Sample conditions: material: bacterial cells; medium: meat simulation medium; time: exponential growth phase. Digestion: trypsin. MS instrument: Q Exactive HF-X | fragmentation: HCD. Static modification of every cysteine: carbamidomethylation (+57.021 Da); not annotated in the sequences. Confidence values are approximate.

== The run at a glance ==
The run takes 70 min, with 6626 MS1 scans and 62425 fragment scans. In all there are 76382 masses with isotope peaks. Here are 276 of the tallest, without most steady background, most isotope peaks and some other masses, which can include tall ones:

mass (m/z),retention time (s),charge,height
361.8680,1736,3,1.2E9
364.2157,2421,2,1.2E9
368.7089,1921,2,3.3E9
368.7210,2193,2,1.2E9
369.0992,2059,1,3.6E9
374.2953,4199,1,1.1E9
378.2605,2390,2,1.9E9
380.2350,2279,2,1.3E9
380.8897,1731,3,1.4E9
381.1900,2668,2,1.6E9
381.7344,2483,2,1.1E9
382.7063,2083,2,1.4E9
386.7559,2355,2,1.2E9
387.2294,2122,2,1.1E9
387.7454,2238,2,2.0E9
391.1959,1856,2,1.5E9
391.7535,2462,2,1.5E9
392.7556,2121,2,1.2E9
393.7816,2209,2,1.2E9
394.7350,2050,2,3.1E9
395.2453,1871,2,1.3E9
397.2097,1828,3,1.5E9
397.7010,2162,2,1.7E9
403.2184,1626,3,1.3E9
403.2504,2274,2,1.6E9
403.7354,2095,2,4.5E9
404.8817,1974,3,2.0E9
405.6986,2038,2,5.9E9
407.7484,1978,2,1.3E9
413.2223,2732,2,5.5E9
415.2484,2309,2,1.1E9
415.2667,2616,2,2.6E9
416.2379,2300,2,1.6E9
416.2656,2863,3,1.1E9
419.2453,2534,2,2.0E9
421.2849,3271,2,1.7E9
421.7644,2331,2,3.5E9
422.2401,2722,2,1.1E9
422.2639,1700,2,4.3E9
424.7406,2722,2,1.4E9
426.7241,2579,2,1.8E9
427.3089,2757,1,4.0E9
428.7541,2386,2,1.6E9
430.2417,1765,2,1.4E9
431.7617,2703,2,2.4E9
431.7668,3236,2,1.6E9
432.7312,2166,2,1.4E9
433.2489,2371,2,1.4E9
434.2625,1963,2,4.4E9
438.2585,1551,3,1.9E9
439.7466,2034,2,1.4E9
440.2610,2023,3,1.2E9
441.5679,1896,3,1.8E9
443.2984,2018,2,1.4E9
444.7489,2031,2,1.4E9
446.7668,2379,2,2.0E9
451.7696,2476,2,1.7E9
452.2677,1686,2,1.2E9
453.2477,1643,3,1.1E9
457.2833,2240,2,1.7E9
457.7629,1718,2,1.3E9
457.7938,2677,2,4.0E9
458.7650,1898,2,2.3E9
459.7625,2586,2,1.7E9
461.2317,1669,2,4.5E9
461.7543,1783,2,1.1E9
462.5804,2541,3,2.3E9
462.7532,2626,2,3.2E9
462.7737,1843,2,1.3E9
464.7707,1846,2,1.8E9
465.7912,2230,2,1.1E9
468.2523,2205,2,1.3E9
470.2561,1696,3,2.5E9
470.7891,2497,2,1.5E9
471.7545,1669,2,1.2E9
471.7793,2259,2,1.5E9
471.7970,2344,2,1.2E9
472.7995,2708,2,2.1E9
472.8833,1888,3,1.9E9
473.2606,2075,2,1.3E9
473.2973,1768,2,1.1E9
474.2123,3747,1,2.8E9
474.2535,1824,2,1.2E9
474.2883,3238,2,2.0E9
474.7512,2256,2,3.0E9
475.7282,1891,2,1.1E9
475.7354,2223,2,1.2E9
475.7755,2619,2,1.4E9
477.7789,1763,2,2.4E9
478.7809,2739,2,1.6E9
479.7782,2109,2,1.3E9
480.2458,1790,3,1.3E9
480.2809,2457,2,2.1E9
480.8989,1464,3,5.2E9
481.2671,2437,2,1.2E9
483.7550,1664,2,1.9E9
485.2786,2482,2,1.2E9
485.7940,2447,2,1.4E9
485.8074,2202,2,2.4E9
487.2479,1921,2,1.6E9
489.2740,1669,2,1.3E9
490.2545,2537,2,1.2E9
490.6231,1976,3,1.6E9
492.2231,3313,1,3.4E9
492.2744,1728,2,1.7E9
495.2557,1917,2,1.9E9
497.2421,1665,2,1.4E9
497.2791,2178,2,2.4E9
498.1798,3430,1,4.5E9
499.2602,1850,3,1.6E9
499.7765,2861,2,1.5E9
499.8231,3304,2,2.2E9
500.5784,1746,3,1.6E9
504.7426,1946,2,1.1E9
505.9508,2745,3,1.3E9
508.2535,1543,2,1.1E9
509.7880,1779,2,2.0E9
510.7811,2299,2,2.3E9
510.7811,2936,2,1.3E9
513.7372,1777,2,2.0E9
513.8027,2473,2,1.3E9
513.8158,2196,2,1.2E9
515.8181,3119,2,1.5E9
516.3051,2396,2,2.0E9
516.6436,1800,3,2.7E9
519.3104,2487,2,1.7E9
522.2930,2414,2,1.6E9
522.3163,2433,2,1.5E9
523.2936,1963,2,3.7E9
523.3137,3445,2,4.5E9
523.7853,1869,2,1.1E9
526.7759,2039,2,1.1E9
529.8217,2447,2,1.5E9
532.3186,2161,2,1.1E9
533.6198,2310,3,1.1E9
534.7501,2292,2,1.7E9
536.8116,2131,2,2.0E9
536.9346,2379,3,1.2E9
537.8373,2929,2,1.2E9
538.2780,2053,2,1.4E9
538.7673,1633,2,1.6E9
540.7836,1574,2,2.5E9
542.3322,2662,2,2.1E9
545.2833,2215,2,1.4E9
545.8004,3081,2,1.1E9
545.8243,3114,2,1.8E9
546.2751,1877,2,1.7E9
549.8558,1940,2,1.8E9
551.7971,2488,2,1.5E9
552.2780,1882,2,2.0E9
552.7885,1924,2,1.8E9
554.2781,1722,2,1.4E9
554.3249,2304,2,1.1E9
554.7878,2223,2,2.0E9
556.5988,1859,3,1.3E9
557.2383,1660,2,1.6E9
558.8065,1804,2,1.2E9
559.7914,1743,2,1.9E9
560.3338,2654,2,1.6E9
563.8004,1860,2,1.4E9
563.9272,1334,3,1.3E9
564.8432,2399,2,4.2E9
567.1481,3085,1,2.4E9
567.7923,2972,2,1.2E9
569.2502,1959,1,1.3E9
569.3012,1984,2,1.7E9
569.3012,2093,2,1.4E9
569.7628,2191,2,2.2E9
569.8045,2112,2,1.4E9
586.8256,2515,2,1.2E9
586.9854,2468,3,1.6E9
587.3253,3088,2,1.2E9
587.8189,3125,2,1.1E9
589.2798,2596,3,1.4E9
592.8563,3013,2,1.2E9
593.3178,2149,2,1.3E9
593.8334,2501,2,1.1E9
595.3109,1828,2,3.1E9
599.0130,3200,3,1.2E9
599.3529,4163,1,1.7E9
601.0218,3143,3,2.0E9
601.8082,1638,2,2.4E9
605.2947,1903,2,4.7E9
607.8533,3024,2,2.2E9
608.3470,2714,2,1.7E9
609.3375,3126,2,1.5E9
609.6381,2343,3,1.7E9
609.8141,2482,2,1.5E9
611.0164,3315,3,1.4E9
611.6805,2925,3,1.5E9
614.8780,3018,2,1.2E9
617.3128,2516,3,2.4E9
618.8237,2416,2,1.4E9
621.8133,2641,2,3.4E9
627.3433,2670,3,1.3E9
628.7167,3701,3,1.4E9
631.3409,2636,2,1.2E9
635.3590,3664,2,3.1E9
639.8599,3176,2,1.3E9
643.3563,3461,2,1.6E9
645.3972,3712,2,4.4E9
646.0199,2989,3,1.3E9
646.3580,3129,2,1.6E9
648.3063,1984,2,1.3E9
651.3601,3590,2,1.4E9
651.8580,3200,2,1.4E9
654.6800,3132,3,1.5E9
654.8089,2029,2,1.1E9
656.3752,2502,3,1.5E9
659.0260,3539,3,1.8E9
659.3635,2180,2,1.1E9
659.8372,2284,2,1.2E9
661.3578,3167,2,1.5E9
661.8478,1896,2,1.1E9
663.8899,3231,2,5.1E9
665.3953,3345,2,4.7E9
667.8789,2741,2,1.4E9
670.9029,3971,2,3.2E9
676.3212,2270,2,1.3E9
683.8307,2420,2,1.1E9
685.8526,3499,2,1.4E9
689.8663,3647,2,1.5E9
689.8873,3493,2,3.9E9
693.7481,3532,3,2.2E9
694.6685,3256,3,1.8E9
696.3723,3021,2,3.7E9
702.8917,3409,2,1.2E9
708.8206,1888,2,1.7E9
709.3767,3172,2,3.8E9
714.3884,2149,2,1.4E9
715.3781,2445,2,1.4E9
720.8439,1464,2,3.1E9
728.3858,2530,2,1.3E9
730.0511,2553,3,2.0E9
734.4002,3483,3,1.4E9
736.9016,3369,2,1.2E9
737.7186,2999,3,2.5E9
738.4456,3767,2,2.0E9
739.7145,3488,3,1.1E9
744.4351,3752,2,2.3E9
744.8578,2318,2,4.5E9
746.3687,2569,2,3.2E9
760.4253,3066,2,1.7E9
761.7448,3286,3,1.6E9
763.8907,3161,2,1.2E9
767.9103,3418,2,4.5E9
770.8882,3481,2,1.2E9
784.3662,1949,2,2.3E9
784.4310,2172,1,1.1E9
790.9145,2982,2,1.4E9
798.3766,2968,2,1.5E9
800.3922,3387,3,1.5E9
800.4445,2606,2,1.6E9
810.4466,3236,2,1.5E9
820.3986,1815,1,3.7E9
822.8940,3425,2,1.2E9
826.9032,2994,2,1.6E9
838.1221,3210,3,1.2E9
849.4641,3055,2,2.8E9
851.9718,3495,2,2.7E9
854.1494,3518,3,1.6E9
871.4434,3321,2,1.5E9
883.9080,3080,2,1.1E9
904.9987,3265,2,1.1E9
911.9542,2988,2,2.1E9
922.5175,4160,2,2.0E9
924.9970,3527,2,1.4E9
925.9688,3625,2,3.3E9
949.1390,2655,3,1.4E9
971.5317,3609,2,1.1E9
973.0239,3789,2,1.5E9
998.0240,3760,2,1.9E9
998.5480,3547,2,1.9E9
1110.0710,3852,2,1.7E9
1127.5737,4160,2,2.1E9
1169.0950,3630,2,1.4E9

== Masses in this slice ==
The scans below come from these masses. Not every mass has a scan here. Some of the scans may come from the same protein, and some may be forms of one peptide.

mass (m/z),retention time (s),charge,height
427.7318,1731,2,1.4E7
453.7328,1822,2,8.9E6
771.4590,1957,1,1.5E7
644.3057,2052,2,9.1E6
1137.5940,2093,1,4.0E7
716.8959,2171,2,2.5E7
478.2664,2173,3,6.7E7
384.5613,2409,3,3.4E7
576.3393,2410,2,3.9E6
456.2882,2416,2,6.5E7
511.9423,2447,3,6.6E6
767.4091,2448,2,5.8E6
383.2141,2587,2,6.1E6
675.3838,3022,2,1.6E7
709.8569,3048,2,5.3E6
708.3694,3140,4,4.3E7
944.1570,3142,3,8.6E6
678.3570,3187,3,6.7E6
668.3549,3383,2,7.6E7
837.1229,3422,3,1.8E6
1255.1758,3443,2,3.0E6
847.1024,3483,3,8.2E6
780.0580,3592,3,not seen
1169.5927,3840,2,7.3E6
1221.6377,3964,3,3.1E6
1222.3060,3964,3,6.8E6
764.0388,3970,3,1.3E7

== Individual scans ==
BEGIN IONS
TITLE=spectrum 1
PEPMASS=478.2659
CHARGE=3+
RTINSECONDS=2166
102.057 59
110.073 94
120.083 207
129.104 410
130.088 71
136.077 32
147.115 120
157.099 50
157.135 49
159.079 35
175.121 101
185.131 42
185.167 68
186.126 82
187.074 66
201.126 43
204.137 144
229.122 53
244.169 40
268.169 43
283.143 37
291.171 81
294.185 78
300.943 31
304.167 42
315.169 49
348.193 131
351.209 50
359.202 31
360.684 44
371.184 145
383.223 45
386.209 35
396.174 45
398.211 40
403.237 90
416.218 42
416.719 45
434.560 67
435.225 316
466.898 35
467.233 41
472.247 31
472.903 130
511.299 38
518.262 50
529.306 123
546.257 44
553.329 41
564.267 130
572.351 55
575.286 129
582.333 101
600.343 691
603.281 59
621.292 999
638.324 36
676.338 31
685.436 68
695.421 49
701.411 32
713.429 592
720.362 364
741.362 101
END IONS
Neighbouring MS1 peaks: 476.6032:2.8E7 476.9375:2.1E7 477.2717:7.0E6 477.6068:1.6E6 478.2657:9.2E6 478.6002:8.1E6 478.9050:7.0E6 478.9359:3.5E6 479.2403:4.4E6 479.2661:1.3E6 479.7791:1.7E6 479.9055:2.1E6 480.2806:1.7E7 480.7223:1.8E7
Ions assigned:
147.115,y1 +K
204.137,y2 +G
291.171,y3 +S
348.193,y4 +G
435.225,y5 +S
564.267,y6 +E
621.292,y7 +G
720.362,y8 +V
360.684,y8(2+)
186.126,b2 +KG
315.169,b3 +E
416.218,b4 +T
529.306,b5 +L
600.343,b6 +A
713.429,b7 +I
129.104,y1-H2O
130.088,y1-NH3
546.257,y6-H2O
603.281,y7-H2O
398.211,b4-H2O
511.299,b5-H2O
582.333,b6-H2O
695.421,b7-H2O
572.351,a6
685.436,a7
157.099,internal VG
157.135,internal LA-CO
159.079,internal GE-CO
185.131,internal LA
187.074,internal GE
102.057,E immonium
Call: KGETLAIVGESGSGK
Probability: 99%

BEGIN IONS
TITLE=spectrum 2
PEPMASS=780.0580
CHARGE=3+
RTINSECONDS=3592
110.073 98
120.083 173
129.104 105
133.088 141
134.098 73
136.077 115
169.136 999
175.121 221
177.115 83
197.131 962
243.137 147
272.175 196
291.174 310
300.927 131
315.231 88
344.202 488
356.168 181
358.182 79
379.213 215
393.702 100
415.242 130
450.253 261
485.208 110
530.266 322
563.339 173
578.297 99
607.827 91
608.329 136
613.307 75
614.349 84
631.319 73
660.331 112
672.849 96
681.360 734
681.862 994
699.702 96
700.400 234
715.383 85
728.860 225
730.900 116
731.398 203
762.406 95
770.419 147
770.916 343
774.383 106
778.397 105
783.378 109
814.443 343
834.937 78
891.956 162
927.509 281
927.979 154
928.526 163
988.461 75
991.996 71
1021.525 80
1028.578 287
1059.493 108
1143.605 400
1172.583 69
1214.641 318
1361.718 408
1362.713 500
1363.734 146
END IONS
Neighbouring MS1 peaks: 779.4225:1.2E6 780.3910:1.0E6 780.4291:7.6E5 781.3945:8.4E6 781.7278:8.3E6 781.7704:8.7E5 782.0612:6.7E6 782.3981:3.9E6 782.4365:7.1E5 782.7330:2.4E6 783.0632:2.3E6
Ions assigned:
175.121,y1 +R
578.297,y5
358.182,y6(2+) +H
393.702,y7(2+) +A
988.461,y9 +SD
1059.493,y10 +A
1172.583,y11 +I
660.331,y12(2+) +F
728.860,y13(2+) +H
778.397,y14(2+) +V
834.937,y15(2+) +L
891.956,y16(2+) +N
991.996,y18(2+) +EA
356.168,b3 +[Gln->pyro-Glu]-QML
485.208,b4 +E
783.378,b7 +ANL
774.383,precursor-NH3(3+)
110.073,H immonium
120.083,F immonium
Call: [Gln->pyro-Glu]-QMLEANLVHFIASDAHNTTSR
Probability: 99%

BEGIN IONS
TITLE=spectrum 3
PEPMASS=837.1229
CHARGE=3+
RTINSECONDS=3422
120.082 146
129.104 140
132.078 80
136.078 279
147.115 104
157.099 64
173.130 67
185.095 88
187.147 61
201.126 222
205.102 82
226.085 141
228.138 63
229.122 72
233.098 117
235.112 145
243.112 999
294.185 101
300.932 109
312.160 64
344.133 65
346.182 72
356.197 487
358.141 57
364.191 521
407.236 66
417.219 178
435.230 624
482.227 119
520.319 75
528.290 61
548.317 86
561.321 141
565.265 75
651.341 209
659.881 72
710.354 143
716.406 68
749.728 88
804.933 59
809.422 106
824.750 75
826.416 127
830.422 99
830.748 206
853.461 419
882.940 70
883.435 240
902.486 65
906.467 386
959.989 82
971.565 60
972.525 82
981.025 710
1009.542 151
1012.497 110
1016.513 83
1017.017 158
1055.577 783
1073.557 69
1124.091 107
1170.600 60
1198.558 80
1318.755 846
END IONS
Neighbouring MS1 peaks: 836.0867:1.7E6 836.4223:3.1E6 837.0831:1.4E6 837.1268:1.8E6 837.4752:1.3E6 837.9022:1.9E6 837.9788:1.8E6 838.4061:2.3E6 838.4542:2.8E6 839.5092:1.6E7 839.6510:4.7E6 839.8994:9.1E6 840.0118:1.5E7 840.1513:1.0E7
Ions assigned:
561.321,y5
1055.577,y10
528.290,y10(2+)
1170.600,y11 +D
804.933,y15(2+)
853.461,y16(2+) +P
981.025,y19(2+) +PGT
201.126,b2 +SL
364.191,b3 +Y
435.230,b4 +A
548.317,b5 +I
346.182,b3-H2O
417.219,b4-H2O
173.130,a2
407.236,a4
520.319,a5
565.265,internal PGTPPD
651.341,internal PPDLLD
120.082,F immonium
136.078,Y immonium
Call: SLYAIPGTPPDLLDPPKGDAFAPR at M+1
Probability: 90%

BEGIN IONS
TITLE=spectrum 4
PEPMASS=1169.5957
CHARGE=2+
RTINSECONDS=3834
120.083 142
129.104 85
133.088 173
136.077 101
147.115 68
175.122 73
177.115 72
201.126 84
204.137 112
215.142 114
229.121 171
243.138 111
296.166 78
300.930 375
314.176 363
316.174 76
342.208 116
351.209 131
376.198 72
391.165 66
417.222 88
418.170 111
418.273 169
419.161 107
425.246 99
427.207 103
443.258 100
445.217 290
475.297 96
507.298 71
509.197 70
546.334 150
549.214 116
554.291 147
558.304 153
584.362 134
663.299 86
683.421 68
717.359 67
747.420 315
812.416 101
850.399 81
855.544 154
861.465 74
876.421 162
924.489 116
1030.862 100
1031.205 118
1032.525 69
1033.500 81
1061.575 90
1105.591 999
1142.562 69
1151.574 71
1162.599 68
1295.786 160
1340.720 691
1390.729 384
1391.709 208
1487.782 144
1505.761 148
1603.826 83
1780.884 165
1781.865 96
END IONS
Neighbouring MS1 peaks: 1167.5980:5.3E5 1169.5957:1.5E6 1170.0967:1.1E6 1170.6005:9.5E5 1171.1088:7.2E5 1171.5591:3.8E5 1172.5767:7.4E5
Ions assigned:
147.115,y1 +K
204.137,y2 +G
418.273,y4 +TI
747.420,y7 +PTM
861.465,y8 +N
1061.575,y10 +SL
1390.729,y13 +PMT
1505.761,y14 +D
1780.884,y16 +FQ
243.138,b2 +EI
314.176,b3 +A
445.217,b4 +M
558.304,b5 +I
129.104,y1-H2O
296.166,b3-H2O
427.207,b4-H2O
215.142,a2
417.222,a4
316.174,internal IAM
391.165,internal FQD
120.083,F immonium
Call: EIAMIFQDPMTSLNPTMTIGK
Probability: 99%
Probable co-eluting peptide: DLLTEYDFPGDDTPVIAGSALK, 2+, precursor 1169.10. Ions: b2 229.121, b3 342.208, b4 443.258, y5 475.297, y6 546.334, b7 850.399, y9 855.544, y14 1340.720

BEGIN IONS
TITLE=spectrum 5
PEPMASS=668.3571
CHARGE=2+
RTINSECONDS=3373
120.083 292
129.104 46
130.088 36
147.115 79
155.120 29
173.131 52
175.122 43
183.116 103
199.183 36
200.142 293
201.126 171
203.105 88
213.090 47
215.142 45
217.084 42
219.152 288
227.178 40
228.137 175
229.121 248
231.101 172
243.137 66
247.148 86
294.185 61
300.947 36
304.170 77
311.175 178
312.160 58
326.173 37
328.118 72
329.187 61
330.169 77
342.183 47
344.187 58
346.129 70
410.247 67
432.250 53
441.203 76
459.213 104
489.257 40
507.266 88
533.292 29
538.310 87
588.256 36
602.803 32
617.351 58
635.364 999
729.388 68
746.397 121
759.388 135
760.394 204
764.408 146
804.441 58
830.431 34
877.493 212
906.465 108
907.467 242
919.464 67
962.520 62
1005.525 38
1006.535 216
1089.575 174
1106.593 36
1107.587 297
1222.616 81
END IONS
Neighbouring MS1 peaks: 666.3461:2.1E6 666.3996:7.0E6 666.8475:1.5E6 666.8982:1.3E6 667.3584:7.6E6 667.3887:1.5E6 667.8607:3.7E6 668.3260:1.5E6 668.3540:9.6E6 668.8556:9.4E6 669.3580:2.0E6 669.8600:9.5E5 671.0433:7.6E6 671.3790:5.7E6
Ions assigned:
147.115,y1 +K
294.185,y2 +F
538.310,y4 +PF
635.364,y5 +P
764.408,y6 +E
877.493,y7 +L
1006.535,y8 +E
1107.587,y9 +T
1222.616,y10 +D
229.121,b2 +ID
330.169,b3 +T
459.213,b4 +E
129.104,y1-H2O
130.088,y1-NH3
746.397,y6-H2O
1089.575,y9-H2O
602.803,y10-H2O(2+)
312.160,b3-H2O
441.203,b4-H2O
201.126,a2
203.105,internal TE-CO
213.090,internal TE-H2O
215.142,internal EL-CO
217.084,internal DT
231.101,internal TE
243.137,internal EL
326.173,internal TEL-H2O
328.118,internal DTE-H2O
344.187,internal TEL
346.129,internal DTE
489.257,internal PPFF
120.083,F immonium
Call: IDTELEPPFFK
Probability: 99%
Probable co-eluting peptide: NLTVFPENMLR, 2+, precursor 667.36. Ions: y1 175.122, b2 228.137, b3 329.187, y4 533.292, y6 759.388, y7 906.465

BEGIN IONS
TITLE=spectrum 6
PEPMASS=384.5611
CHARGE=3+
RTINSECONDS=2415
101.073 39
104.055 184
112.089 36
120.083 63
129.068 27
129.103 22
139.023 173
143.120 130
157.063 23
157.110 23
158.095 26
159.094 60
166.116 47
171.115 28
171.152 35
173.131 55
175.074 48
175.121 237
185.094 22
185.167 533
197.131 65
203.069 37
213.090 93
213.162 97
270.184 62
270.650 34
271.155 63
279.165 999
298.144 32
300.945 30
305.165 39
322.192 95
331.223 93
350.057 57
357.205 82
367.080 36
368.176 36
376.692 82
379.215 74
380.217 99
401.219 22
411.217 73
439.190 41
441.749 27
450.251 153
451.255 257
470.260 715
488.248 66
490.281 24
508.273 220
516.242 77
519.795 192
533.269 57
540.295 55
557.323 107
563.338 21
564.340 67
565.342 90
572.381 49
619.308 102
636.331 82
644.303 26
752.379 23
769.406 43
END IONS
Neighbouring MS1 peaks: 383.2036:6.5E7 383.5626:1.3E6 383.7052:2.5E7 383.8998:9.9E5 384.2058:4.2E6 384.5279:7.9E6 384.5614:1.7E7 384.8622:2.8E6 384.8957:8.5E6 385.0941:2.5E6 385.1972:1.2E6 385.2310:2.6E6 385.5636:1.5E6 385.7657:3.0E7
Ions assigned:
175.121,y1 +R
331.223,y2 +R
166.116,y2(2+)
557.323,y4 +PE
279.165,y4(2+)
769.406,y6 +PD
441.749,y7(2+) +L
470.260,y8(2+) +G
519.795,y9(2+) +V
213.162,b2 +LV
270.184,b3 +G
157.110,y1-H2O
158.095,y1-NH3
540.295,y4-NH3
270.650,y4-NH3(2+)
752.379,y6-NH3
376.692,y6-NH3(2+)
185.167,a2
143.120,internal GL-CO
171.115,internal GL
185.094,internal PD-CO
213.090,internal PD
439.190,internal PDPE
112.089,R-NH3 immonium
Call: LVGLPDPERR
Probability: 99%
Probable co-eluting peptide: RNNMQWFR, 3+, precursor 384.53. Ions: b2 271.155, y2 322.192, y3 508.273, b4 516.242, y4 636.331, b5 644.303

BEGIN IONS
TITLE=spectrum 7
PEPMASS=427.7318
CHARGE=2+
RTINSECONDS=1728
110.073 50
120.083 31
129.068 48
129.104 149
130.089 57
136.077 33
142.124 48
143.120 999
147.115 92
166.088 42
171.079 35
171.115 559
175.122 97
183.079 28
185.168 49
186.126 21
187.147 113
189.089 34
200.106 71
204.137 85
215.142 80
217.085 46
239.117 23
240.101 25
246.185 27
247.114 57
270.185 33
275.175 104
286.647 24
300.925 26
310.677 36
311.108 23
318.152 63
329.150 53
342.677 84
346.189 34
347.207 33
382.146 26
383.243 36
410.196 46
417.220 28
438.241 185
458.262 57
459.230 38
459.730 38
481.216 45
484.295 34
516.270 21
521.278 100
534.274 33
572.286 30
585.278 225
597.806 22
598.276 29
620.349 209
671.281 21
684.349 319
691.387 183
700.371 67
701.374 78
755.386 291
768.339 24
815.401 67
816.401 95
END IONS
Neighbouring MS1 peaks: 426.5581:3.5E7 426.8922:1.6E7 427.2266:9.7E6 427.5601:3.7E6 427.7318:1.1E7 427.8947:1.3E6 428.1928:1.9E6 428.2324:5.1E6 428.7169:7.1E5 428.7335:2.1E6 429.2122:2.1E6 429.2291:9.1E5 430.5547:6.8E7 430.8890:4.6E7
Ions assigned:
147.115,y1 +K
204.137,y2 +G
275.175,y3 +A
438.241,y4 +Y
585.278,y5 +M[Oxidation]
684.349,y6 +V
342.677,y6(2+)
755.386,y7 +A
171.115,b2 +VA
270.185,b3 +V
417.220,b4 +M[Oxidation]
129.104,y1-H2O
130.089,y1-NH3
186.126,y2-H2O
521.278,y5-CH4SO
620.349,y6-CH4SO
310.677,y6-CH4SO(2+)
691.387,y7-CH4SO
143.120,a2
129.068,internal AG
247.114,internal VM[Oxidation]
311.108,internal M[Oxidation]Y
318.152,internal AVM[Oxidation]
382.146,internal M[Oxidation]YA
481.216,internal AVM[Oxidation]Y
136.077,Y immonium
Call: VAVM[Oxidation]YAGK
Probability: 99%

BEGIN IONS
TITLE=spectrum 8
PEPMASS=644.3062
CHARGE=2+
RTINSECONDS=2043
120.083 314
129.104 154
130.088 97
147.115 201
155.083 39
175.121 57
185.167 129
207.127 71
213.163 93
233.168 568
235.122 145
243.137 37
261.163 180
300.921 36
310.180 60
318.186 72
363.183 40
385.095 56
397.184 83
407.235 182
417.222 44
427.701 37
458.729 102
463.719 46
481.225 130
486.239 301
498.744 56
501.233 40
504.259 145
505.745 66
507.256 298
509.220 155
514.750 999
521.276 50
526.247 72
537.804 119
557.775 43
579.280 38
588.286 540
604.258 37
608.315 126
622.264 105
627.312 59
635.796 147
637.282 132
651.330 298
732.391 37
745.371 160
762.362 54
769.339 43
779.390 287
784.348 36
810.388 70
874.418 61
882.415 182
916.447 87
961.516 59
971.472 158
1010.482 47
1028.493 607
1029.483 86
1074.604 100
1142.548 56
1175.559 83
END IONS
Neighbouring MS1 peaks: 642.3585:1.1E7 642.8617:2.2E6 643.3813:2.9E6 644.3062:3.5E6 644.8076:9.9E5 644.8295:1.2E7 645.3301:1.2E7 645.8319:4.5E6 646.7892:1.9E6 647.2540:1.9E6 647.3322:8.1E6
Ions assigned:
175.121,y1 +R
417.222,y4 +GGQ
504.259,y5 +S
651.330,y6 +F
779.390,y7 +Q
916.447,y8 +H
458.729,y8(2+)
507.256,y9(2+) +P
509.220,b4
637.282,b5 +Q
784.348,b6 +F
762.362,y7-NH3
498.744,y9-NH3(2+)
481.225,a4
635.796,precursor-NH3(2+)
363.183,internal PHQ
526.247,internal YPHQ
120.083,F immonium
Call: [Gln->pyro-Glu]-QYPHQFSGGQR
Probability: 99%
Probable co-eluting peptide: LFGPEHSNPYK, 2+, precursor 644.83. Ions: y1 147.115, b2 261.163, y2 310.180, b3 318.186, y3 407.235, y4 521.276, y5 608.315, y6 745.371, y7 874.418, y8 971.472, y9 1028.493, b10 1142.548, y10 1175.559

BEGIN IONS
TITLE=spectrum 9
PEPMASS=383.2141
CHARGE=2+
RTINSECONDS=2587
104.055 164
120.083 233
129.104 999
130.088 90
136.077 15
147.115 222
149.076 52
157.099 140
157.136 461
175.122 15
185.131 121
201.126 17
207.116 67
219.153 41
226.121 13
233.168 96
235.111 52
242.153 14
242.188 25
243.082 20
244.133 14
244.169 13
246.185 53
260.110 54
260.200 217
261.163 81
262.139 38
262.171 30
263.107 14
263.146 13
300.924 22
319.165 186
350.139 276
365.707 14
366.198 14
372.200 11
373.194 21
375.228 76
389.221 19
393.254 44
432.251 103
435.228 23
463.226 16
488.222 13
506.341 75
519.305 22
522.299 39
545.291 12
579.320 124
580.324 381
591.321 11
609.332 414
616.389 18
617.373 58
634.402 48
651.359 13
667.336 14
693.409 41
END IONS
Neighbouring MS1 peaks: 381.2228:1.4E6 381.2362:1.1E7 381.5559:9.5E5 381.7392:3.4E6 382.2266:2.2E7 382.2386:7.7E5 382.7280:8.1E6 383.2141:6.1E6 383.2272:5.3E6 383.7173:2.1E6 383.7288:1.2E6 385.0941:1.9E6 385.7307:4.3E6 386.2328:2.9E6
Ions assigned:
147.115,y1 +K
260.200,y2 +L
375.228,y3 +D
522.299,y4 +F
609.332,y5 +S
157.099,b2 +GV
244.133,b3 +S
130.088,y1-NH3
242.188,y2-H2O
591.321,y5-H2O
226.121,b3-H2O
373.194,b4-H2O
488.222,b5-H2O
129.104,a2
207.116,internal SF-CO
235.111,internal SF
263.107,internal FD
350.139,internal SFD
463.226,internal SFDL
120.083,F immonium
Call: GVSFDLK
Probability: 90%

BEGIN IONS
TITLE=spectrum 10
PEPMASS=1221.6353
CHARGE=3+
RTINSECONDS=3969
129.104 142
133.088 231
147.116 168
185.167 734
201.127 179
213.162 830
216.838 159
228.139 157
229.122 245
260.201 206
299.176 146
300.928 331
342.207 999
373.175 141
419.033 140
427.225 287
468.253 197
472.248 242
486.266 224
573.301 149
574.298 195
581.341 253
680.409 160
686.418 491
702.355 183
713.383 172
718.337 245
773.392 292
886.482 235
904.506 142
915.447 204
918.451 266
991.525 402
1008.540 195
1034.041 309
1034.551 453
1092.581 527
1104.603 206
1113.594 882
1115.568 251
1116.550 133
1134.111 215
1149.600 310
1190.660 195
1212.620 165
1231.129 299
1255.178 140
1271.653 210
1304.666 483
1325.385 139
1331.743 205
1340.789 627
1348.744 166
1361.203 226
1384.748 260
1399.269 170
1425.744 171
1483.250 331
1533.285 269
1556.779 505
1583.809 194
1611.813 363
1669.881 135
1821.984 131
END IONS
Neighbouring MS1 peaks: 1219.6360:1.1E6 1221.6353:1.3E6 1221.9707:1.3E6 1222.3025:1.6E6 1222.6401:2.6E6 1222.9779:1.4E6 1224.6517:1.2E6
Ions assigned:
147.116,y1 +K
260.201,y2 +I
686.418,y6
991.525,y9 +SSM
1104.603,y10 +I
1821.984,y16
1092.581,y19(2+) +PQH
1149.600,y20(2+) +N
1231.129,y21(2+) +Y
1304.666,y22(2+) +F
1361.203,y23(2+) +I
1425.744,y24(2+) +E
1483.250,y25(2+) +D
1611.813,y28(2+) +GTV
213.162,b2 +IV
342.207,b3 +E
129.104,y1-H2O
886.482,y8-H2O
581.341,b6-H2O
680.409,b7-H2O
185.167,a2
201.127,internal TV
229.122,internal VE
373.175,internal GTVD
Call: IVEVGTVDEIFYNPQHPYTWGLISSMPTLDIK
Probability: 90%
Probable co-eluting peptide: TDPLFQAIGDLGVTVSDLNHSSR, 2+, precursor 1221.63. Ions: b4 427.225, b5 574.298, b6 702.355, y6 713.383, b7 773.392, y12 1271.653, y15 1556.779, y16 1669.881

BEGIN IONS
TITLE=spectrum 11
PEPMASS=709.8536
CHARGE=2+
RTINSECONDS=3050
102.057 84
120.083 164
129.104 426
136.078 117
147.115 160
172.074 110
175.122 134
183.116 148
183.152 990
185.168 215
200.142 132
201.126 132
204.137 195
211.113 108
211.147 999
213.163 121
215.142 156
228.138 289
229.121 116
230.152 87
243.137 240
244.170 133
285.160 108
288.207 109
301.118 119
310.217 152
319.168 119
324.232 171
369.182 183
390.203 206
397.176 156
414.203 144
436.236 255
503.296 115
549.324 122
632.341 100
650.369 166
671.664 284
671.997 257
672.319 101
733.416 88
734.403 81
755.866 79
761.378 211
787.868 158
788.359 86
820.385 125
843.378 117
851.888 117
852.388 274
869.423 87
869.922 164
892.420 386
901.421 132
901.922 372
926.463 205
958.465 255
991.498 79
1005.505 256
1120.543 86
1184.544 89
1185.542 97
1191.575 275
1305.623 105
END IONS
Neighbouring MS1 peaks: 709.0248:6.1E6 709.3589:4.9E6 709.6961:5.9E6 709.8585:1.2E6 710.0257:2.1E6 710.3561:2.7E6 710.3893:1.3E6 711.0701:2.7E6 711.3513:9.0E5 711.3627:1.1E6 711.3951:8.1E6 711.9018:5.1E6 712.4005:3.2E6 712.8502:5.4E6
Ions assigned:
147.115,y1 +K
204.137,y2 +G
319.168,y3 +D
390.203,y4 +A
761.378,y7 +EEI
892.420,y8 +M
1005.505,y9 +L
1191.575,y11 +GE
1305.623,y12 +N
228.138,b2 +IN
285.160,b3 +G
414.203,b4 +E
129.104,y1-H2O
211.113,b2-NH3
397.176,b4-NH3
200.142,a2
301.118,internal NGE
102.057,E immonium
Call: INGELMEEIADGK
Probability: 99%
Probable co-eluting peptide: LPLVECTKEEEM[Oxidation]TIFNR, 3+, precursor 709.02. Ions: y1 175.122, b2 211.147, b3 324.232, y3 436.236, y4 549.324, y5 650.369, y9 1184.544

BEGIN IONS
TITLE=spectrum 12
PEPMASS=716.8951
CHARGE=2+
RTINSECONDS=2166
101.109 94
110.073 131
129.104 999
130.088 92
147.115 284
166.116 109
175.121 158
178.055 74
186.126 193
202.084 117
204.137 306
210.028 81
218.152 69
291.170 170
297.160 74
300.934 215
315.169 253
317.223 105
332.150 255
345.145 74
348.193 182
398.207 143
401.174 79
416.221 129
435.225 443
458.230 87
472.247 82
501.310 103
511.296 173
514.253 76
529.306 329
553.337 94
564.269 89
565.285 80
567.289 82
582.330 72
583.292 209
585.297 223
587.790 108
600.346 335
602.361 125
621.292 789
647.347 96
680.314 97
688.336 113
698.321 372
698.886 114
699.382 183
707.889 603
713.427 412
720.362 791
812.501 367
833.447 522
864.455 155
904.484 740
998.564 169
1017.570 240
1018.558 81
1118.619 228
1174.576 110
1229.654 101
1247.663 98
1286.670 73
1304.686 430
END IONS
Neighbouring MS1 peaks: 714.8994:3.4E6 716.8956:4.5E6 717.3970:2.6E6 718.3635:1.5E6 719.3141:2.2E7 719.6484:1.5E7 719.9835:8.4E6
The same neutral mass as scan 1, in a different charge state and at about the same time. The peaks in common include scan 1's y1, y2, y3, y4, y5, y6, y7 and y8.
Ions assigned:
147.115,y1 +K
204.137,y2 +G
291.170,y3 +S
348.193,y4 +G
435.225,y5 +S
564.269,y6 +E
621.292,y7 +G
720.362,y8 +V
833.447,y9 +I
904.484,y10 +A
1017.570,y11 +L
1118.619,y12 +T
1247.663,y13 +E
1304.686,y14 +G
186.126,b2 +KG
315.169,b3 +E
416.221,b4 +T
529.306,b5 +L
600.346,b6 +A
713.427,b7 +I
812.501,b8 +V
998.564,b10 +GE
1229.654,b13 +SGS
1286.670,b14 +G
129.104,y1-H2O
130.088,y1-NH3
297.160,b3-H2O
398.207,b4-H2O
511.296,b5-H2O
582.330,b6-H2O
101.109,a1
501.310,a5
707.889,precursor-H2O(2+)
202.084,internal GSG
Call: KGETLAIVGESGSGK
Probability: 99%

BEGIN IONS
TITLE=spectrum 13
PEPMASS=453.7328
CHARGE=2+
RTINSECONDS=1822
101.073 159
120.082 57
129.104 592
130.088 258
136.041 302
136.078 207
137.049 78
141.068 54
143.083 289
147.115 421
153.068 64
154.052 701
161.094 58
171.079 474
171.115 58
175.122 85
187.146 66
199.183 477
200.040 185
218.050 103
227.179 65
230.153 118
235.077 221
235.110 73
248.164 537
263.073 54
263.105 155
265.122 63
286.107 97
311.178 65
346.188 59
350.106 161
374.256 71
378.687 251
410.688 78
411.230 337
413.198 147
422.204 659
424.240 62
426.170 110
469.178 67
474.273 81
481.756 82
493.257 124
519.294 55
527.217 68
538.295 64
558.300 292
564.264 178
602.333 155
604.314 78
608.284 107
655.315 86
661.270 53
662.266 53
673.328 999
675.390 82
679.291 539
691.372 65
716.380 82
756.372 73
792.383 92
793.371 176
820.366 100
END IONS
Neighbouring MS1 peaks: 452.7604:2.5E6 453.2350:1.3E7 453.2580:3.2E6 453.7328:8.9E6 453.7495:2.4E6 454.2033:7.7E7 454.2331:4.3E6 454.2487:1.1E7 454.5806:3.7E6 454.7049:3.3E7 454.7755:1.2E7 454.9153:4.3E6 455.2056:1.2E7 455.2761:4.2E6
Ions assigned:
175.122,y1 +R
346.188,y3 +GN
493.257,y4 +F
608.284,y5 +D
793.371,y7 +GQ
171.115,b2 +LG
101.073,Q immonium
120.082,F immonium
Call: LGQDFGNR
Probability: 90%
Probable co-eluting peptide: SM[Oxidation]DFYTK, 2+, precursor 454.20. Ions: y1 147.115, b2 235.077, y2 248.164, b3 350.106, y3 411.230, y4 558.300, y5 673.328, y6 820.366

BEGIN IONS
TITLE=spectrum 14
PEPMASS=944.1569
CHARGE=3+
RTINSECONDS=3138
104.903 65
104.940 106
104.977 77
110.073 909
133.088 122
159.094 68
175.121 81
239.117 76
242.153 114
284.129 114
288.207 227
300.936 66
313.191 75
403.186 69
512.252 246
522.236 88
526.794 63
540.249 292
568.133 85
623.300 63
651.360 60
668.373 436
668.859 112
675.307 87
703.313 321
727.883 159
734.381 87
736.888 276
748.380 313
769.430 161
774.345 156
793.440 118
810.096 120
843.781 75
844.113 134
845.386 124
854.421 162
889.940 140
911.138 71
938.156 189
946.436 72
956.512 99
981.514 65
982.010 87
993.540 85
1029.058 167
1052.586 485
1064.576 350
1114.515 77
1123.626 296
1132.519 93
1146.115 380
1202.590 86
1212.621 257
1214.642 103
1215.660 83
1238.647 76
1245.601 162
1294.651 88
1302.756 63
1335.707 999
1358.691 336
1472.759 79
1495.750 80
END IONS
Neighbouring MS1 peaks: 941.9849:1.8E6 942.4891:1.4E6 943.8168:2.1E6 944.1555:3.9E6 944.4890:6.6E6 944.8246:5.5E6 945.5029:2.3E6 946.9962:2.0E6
Ions assigned:
175.121,y1 +R
288.207,y2 +I
668.373,y6
769.430,y7 +T
1052.586,y10 +PSV
526.794,y10(2+)
1123.626,y11 +A
1238.647,y12 +D
1335.707,y13 +P
1472.759,y14 +H
736.888,y14(2+)
993.540,y18(2+)
1029.058,y19(2+) +A
1064.576,y20(2+) +A
1146.115,y21(2+) +Y
1214.642,y22(2+) +H
843.781,y23(3+) +T
911.138,y25(3+) +SD
403.186,b4
540.249,b5 +H
703.313,b6 +Y
774.345,b7 +A
845.386,b8 +A
946.436,b9 +T
1132.519,b10 +W
1245.601,b11 +L
623.300,b11(2+)
1358.691,b12 +L
1495.750,b13 +H
748.380,b13(2+)
854.421,b15(2+) +PD
889.940,b16(2+) +A
651.360,y6-NH3
727.883,y14-H2O(2+)
284.129,b3-H2O
522.236,b5-H2O
1114.515,b10-H2O
512.252,a5
938.156,precursor-H2O(3+)
239.117,internal TH
110.073,H immonium
159.094,W immonium
844.113,y23(3+) 13C
Call: VSDTHYAATWLLHPDAPSVTPPGEIR
Probability: 99%

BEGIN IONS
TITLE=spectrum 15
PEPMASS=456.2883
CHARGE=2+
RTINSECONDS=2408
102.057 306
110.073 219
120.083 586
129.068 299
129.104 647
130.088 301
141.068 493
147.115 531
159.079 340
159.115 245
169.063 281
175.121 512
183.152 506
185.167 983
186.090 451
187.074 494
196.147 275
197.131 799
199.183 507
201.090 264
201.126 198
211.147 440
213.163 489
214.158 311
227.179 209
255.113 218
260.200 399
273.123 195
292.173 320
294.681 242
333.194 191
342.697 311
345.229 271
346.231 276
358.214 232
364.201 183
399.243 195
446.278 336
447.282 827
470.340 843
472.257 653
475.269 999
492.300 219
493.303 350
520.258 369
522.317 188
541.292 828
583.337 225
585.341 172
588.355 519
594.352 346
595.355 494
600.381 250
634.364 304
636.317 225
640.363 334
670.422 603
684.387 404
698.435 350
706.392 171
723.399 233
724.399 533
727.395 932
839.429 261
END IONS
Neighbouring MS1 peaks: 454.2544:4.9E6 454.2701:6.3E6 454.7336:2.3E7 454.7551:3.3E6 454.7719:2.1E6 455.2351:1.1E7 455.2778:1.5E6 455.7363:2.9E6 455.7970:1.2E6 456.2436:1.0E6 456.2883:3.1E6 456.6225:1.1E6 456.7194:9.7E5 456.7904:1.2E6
Ions assigned:
147.115,y1 +K
260.200,y2 +I
470.340,y4 +PI
670.422,y6 +AE
130.088,y1-NH3
634.364,b6-H2O
214.158,a2
447.282,precursor-H2O(2+)
Call: QIAEPIIK
Probability: 95%

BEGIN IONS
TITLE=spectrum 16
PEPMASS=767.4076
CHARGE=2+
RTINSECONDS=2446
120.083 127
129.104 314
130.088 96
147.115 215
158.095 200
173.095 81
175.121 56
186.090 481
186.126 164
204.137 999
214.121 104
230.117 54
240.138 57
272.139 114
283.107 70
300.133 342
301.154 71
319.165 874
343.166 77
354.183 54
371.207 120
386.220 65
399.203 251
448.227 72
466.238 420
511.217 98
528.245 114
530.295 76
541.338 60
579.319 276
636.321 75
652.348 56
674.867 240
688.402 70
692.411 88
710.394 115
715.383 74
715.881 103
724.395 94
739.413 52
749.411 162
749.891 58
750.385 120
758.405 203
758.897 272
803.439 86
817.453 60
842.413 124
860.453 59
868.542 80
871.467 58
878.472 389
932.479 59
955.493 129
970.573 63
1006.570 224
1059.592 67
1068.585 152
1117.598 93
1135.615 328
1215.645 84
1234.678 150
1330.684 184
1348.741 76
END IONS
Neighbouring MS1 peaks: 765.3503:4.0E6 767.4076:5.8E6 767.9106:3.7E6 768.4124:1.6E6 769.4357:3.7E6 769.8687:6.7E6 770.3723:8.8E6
Ions assigned:
147.115,y1 +K
204.137,y2 +G
319.165,y3 +N[Deamidated]
466.238,y4 +F
579.319,y5 +L
692.411,y6 +I
878.472,y8 +GE
1006.570,y9 +K
1135.615,y10 +E
1234.678,y11 +V
1348.741,y12 +N
674.867,y12(2+)
710.394,y13(2+) +A
186.090,b2 +NA
300.133,b3 +N
399.203,b4 +V
528.245,b5 +E
842.413,b8 +KGE
955.493,b9 +I
1068.585,b10 +L
1215.645,b11 +F
1330.684,b12 +N[Deamidated]
129.104,y1-H2O
130.088,y1-NH3
186.126,y2-H2O
301.154,y3-H2O
448.227,y4-H2O
803.439,y7-H2O
860.453,y8-H2O
1117.598,y10-H2O
283.107,b3-NH3
511.217,b5-NH3
158.095,a2
272.139,a3
371.207,a4
758.405,precursor-H2O(2+)
758.897,precursor-NH3(2+)
214.121,internal NV
343.166,internal NVE
120.083,F immonium
Call: NANVEKGEILFN[Deamidated]GK
Probability: 99%

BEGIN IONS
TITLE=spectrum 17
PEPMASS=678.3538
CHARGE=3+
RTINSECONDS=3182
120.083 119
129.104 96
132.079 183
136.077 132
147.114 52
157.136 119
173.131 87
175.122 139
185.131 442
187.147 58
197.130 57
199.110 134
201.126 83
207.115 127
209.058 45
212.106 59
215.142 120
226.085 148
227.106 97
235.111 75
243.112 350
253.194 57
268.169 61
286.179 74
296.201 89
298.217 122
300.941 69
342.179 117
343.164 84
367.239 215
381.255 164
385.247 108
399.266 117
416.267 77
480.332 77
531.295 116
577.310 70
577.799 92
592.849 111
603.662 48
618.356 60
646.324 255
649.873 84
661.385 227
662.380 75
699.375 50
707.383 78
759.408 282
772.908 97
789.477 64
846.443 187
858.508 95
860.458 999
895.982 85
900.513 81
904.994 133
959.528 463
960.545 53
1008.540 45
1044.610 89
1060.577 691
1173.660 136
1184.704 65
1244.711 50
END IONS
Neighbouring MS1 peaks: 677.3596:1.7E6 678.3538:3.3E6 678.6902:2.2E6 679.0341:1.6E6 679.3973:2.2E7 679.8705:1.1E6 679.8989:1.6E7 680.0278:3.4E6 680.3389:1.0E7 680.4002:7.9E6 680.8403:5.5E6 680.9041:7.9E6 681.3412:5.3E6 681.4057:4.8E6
Ions assigned:
175.122,y1 +R
661.385,y5
789.477,y6 +K
1184.704,y10
592.849,y10(2+)
649.873,y11(2+) +N
707.383,y12(2+) +D
772.908,y13(2+) +M
846.443,y14(2+) +F
895.982,y15(2+) +V
243.112,b2 +NQ
342.179,b3 +V
226.085,b2-NH3
120.083,F immonium
Call: NQVFMDNPNALKPFIER
Probability: 99%

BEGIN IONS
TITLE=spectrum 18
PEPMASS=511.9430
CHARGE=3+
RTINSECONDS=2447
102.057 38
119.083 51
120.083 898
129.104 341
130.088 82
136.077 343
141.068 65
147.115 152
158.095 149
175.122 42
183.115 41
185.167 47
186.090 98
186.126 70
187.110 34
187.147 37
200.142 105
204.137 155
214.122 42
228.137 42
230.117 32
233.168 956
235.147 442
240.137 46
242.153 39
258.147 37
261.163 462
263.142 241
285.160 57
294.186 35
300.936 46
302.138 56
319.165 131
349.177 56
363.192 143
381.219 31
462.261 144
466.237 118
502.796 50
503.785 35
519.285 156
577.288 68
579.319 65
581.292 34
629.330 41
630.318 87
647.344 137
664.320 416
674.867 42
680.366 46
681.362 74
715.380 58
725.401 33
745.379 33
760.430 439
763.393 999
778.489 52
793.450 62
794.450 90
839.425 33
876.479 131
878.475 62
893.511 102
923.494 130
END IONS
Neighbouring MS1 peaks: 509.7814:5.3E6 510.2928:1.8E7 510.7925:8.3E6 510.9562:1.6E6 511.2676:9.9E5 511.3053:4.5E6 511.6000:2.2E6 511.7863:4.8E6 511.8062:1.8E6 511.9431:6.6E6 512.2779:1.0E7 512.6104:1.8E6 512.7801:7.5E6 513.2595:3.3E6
The same neutral mass as scan 16, at another charge and at about the same time. Recurring here: scan 16's b2, y1, y2, y3, y4, y5, y8 and y12(2+).
Ions assigned:
147.115,y1 +K
204.137,y2 +G
319.165,y3 +N[Deamidated]
466.237,y4 +F
579.319,y5 +L
878.475,y8 +GEI
503.785,y9(2+) +K
674.867,y12(2+) +NVE
186.090,b2 +NA
129.104,y1-H2O
130.088,y1-NH3
186.126,y2-H2O
187.110,y2-NH3
302.138,y3-NH3
158.095,a2
285.160,internal ANV
102.057,E immonium
120.083,F immonium
Call: NANVEKGEILFN[Deamidated]GK
Probability: 95%

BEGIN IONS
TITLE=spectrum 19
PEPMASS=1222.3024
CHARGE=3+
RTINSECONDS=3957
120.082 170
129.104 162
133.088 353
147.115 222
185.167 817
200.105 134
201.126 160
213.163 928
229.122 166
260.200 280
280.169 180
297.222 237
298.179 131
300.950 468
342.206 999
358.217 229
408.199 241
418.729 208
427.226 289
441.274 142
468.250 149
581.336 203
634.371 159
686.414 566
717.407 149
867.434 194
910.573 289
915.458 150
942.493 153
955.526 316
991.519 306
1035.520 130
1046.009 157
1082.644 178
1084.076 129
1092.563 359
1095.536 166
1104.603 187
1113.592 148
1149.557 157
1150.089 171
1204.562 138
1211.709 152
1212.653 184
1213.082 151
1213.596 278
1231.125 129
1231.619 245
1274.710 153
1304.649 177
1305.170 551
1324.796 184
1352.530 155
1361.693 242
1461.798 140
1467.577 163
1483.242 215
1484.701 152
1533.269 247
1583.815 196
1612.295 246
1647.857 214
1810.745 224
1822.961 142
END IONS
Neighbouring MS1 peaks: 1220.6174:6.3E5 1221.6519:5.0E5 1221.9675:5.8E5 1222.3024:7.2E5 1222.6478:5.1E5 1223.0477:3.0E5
Ions assigned:
147.115,y1 +K
260.200,y2 +I
686.414,y6
991.519,y9 +SSM
1104.603,y10 +I
1274.710,y12 +GL
1092.563,y19(2+)
1150.089,y20(2+) +N[Deamidated]
1231.619,y21(2+) +Y
1305.170,y22(2+) +F
1361.693,y23(2+) +I
1533.269,y26(2+) +VDE
1583.815,y27(2+) +T
1612.295,y28(2+) +G
213.163,b2 +IV
342.206,b3 +E
441.274,b4 +V
942.493,b9
129.104,y1-H2O
1035.520,y18-NH3(2+)
1084.076,y19-NH3(2+)
581.336,b6-H2O
185.167,a2
201.126,internal TV
229.122,internal VE
120.082,F immonium
Call: IVEVGTVDEIFYN[Deamidated]PQHPYTWGLISSMPTLDIK at M+1
Probability: 90%

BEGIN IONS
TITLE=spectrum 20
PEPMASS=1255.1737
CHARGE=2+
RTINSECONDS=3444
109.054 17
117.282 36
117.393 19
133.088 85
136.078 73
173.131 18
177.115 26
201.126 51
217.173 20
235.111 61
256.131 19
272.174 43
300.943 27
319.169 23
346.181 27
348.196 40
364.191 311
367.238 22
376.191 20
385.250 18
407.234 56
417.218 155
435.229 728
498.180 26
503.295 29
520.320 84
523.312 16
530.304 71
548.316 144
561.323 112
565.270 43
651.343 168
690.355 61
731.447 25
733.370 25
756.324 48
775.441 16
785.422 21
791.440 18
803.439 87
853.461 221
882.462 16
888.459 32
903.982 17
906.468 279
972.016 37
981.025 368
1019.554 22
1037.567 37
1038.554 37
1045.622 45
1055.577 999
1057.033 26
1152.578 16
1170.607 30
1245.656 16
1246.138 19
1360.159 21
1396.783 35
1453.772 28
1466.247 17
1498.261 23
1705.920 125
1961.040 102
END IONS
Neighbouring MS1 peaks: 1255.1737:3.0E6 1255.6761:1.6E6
Ions assigned:
272.174,y2 +PR
561.323,y5 +AFA
733.370,y7 +GD
1055.577,y10 +PPK
1170.607,y11 +D
1396.783,y13 +LL
1705.920,y16 +PPD
853.461,y16(2+)
903.982,y17(2+) +T
1961.040,y19 +PG
981.025,y19(2+)
1037.567,y20(2+) +I
201.126,b2 +SL
364.191,b3 +Y
435.229,b4 +A
548.316,b5 +I
803.439,b8 +PGT
1453.772,b14
1038.554,y10-NH3
972.016,y19-H2O(2+)
346.181,b3-H2O
417.218,b4-H2O
530.304,b5-H2O
173.131,a2
407.234,a4
520.320,a5
775.441,a8
235.111,internal YA
256.131,internal PGT
348.196,internal LYA
565.270,internal PGTPPD
651.343,internal PPDLLD
136.078,Y immonium
Call: SLYAIPGTPPDLLDPPKGDAFAPR at M+1
Probability: 99%

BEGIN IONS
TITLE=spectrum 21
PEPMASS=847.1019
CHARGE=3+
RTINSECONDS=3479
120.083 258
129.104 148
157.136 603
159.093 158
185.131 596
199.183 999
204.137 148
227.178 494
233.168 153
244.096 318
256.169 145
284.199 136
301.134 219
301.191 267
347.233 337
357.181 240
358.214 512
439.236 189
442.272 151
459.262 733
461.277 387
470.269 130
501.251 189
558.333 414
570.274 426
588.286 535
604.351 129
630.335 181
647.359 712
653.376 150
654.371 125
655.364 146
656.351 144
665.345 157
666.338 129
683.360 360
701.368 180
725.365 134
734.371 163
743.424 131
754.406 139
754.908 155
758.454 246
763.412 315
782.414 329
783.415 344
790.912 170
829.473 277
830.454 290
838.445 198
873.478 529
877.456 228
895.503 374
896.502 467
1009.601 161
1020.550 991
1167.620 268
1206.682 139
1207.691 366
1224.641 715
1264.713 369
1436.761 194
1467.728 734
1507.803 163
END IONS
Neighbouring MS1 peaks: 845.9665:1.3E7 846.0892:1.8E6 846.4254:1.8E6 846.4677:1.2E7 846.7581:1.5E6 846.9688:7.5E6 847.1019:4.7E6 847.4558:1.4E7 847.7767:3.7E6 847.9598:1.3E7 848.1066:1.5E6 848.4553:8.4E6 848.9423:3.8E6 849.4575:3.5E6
Ions assigned:
204.137,y2 +GK
763.412,y7
877.456,y8 +N
439.236,y8(2+)
630.335,b6
743.424,b7 +I
129.104,y1-H2O
120.083,F immonium
Call: GKEIAMIFQDPMTSLNPTM[Oxidation]TIGK
Probability: 90%
Probable co-eluting peptide: LLGGEGFFDTVVTGPGK, 2+, precursor 847.46. Ions: b2 227.178, b3 284.199, y3 301.191, y4 358.214, y5 459.262, b5 470.269, y6 558.333, y8 758.454, y9 873.478, y10 1020.550, y11 1167.620, y12 1224.641, y15 1467.728

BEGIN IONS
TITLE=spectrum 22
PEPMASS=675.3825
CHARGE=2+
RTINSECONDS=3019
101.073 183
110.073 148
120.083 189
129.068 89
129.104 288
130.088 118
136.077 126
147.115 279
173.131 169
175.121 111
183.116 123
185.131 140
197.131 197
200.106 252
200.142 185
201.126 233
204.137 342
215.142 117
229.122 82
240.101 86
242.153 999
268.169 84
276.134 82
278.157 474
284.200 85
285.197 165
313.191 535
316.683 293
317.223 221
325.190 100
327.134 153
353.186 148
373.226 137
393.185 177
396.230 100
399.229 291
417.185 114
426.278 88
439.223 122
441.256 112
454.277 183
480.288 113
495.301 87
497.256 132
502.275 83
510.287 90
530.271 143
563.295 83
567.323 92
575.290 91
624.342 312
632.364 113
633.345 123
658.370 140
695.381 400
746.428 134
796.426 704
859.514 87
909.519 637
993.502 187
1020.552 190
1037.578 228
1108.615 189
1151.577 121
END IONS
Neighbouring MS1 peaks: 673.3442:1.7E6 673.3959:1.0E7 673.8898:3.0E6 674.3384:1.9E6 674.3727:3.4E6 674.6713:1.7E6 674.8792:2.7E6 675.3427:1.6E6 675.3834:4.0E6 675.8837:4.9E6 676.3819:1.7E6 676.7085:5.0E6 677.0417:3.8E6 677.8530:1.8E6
Ions assigned:
147.115,y1 +K
204.137,y2 +G
317.223,y3 +L
480.288,y4 +Y
567.323,y5 +S
624.342,y6 +G
695.381,y7 +A
796.426,y8 +T
909.519,y9 +L
1037.578,y10 +Q
1108.615,y11 +A
129.068,b2 +GA
242.153,b3 +L
313.191,b4 +A
441.256,b5 +Q
129.104,y1-H2O
130.088,y1-NH3
1020.552,y10-NH3
510.287,y10-H2O(2+)
101.073,a2
285.197,a4
185.131,internal AL
197.131,internal LT-H2O
200.106,internal AQ
215.142,internal LT
426.278,internal LAQL
136.077,Y immonium
Call: GALAQLTAGSYLGK
Probability: 99%

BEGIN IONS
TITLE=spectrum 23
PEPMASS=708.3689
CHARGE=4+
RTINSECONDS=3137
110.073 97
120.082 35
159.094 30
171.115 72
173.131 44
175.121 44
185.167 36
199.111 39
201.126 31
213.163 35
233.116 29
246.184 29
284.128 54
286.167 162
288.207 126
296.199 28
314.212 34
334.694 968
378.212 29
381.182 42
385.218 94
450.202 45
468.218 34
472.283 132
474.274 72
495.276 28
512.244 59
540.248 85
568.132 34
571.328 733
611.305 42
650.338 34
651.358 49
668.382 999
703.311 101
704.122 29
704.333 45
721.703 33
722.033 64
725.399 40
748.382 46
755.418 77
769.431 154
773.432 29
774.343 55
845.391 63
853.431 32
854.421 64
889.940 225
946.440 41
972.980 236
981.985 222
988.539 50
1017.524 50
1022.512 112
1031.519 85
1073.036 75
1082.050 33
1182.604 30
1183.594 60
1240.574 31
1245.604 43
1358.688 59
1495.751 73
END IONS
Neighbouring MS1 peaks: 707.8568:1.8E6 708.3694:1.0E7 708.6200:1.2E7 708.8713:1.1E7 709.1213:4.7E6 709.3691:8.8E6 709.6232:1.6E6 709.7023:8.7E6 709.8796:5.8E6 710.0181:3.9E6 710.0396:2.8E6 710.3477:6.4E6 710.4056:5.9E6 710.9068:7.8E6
Same neutral mass as scan 14, at another charge and at about the same time. The peaks in common include that scan's b13, b13(2+), b15(2+), b16(2+), y1, y2, y6 and y7.
Ions assigned:
175.121,y1 +R
288.207,y2 +I
474.274,y4 +GE
571.328,y5 +P
286.167,y5(2+)
668.382,y6 +P
334.694,y6(2+)
769.431,y7 +T
385.218,y7(2+)
540.248,b5
703.311,b6 +Y
845.391,b8 +AA
946.440,b9 +T
1245.604,b11 +WL
1358.688,b12 +L
1495.751,b13 +H
748.382,b13(2+)
854.421,b15(2+) +PD
889.940,b16(2+) +A
981.985,b18(2+) +PS
1031.519,b19(2+) +V
1082.050,b20(2+) +T
721.703,b20(3+)
651.358,y6-NH3
284.128,b3-H2O
972.980,b18-H2O(2+)
1022.512,b19-H2O(2+)
1073.036,b20-H2O(2+)
171.115,internal TP-CO
173.131,internal VT-CO
199.111,internal TP
201.126,internal VT
381.182,internal PDAP
468.218,internal PDAPS
110.073,H immonium
159.094,W immonium
722.033,b20(3+) 13C
Call: VSDTHYAATWLLHPDAPSVTPPGEIR
Probability: 99%

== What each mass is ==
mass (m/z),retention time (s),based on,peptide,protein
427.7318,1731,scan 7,VAVM[Oxidation]YAGK,ABC transporter ATP-binding protein (A0AAW9JT72)
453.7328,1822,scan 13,LGQDFGNR,Tyrosine-protein phosphatase (A0AAW9JYR6)
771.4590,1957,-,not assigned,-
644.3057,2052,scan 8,[Gln->pyro-Glu]-QYPHQFSGGQR,ABC transporter ATP-binding protein (A0AAW9JT72)
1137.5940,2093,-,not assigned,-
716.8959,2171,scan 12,KGETLAIVGESGSGK,ABC transporter ATP-binding protein (A0AAW9JT72)
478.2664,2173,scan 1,KGETLAIVGESGSGK,ABC transporter ATP-binding protein (A0AAW9JT72)
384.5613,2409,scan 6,LVGLPDPERR,ABC transporter ATP-binding protein (A0AAW9JT72)
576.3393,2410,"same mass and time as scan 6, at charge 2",LVGLPDPERR,ABC transporter ATP-binding protein (A0AAW9JT72)
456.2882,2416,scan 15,QIAEPIIK,ABC transporter ATP-binding protein (A0AAW9JT72)
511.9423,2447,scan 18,NANVEKGEILFN[Deamidated]GK,ABC transporter ATP-binding protein (A0AAW9JT72)
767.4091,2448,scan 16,NANVEKGEILFN[Deamidated]GK,ABC transporter ATP-binding protein (A0AAW9JT72)
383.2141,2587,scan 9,GVSFDLK,ABC transporter ATP-binding protein (A0AAW9JT72)
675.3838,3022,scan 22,GALAQLTAGSYLGK,Tyrosine-protein phosphatase (A0AAW9JYR6)
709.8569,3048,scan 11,INGELMEEIADGK,Tyrosine-protein phosphatase (A0AAW9JYR6)
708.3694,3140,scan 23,VSDTHYAATWLLHPDAPSVTPPGEIR,ABC transporter ATP-binding protein (A0AAW9JT72)
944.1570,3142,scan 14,VSDTHYAATWLLHPDAPSVTPPGEIR,ABC transporter ATP-binding protein (A0AAW9JT72)
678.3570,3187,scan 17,NQVFMDNPNALKPFIER,Tyrosine-protein phosphatase (A0AAW9JYR6)
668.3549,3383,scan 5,IDTELEPPFFK,ABC transporter ATP-binding protein (A0AAW9JT72)
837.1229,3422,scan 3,SLYAIPGTPPDLLDPPKGDAFAPR at M+1,ABC transporter ATP-binding protein (A0AAW9JT72)
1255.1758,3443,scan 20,SLYAIPGTPPDLLDPPKGDAFAPR at M+1,ABC transporter ATP-binding protein (A0AAW9JT72)
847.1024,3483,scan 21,GKEIAMIFQDPMTSLNPTM[Oxidation]TIGK,ABC transporter ATP-binding protein (A0AAW9JT72)
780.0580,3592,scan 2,[Gln->pyro-Glu]-QMLEANLVHFIASDAHNTTSR,Tyrosine-protein phosphatase (A0AAW9JYR6)
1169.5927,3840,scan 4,EIAMIFQDPMTSLNPTMTIGK,ABC transporter ATP-binding protein (A0AAW9JT72)
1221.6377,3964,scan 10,IVEVGTVDEIFYNPQHPYTWGLISSMPTLDIK,ABC transporter ATP-binding protein (A0AAW9JT72)
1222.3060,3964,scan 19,IVEVGTVDEIFYN[Deamidated]PQHPYTWGLISSMPTLDIK at M+1,ABC transporter ATP-binding protein (A0AAW9JT72)
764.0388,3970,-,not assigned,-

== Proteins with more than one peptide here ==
- Scans 1, 3, 4, 5, 6, 7, 8, 9, 10, 12, 14, 15, 16, 18, 19, 20, 21 and 23: 13 peptides of ABC transporter ATP-binding protein (RAK27_07305, A0AAW9JT72). These scans cover residues 26-47, 61-74, 89-119, 138-147, 150-160, 225-264, 267-290 and 297-333 of its 369 residues.
- Scans 2, 11, 13, 17 and 22: 5 peptides of Tyrosine-protein phosphatase (RAK27_08220, A0AAW9JYR6). These scans cover residues 83-95, 141-171, 182-202 and 213-220 of its 255 residues.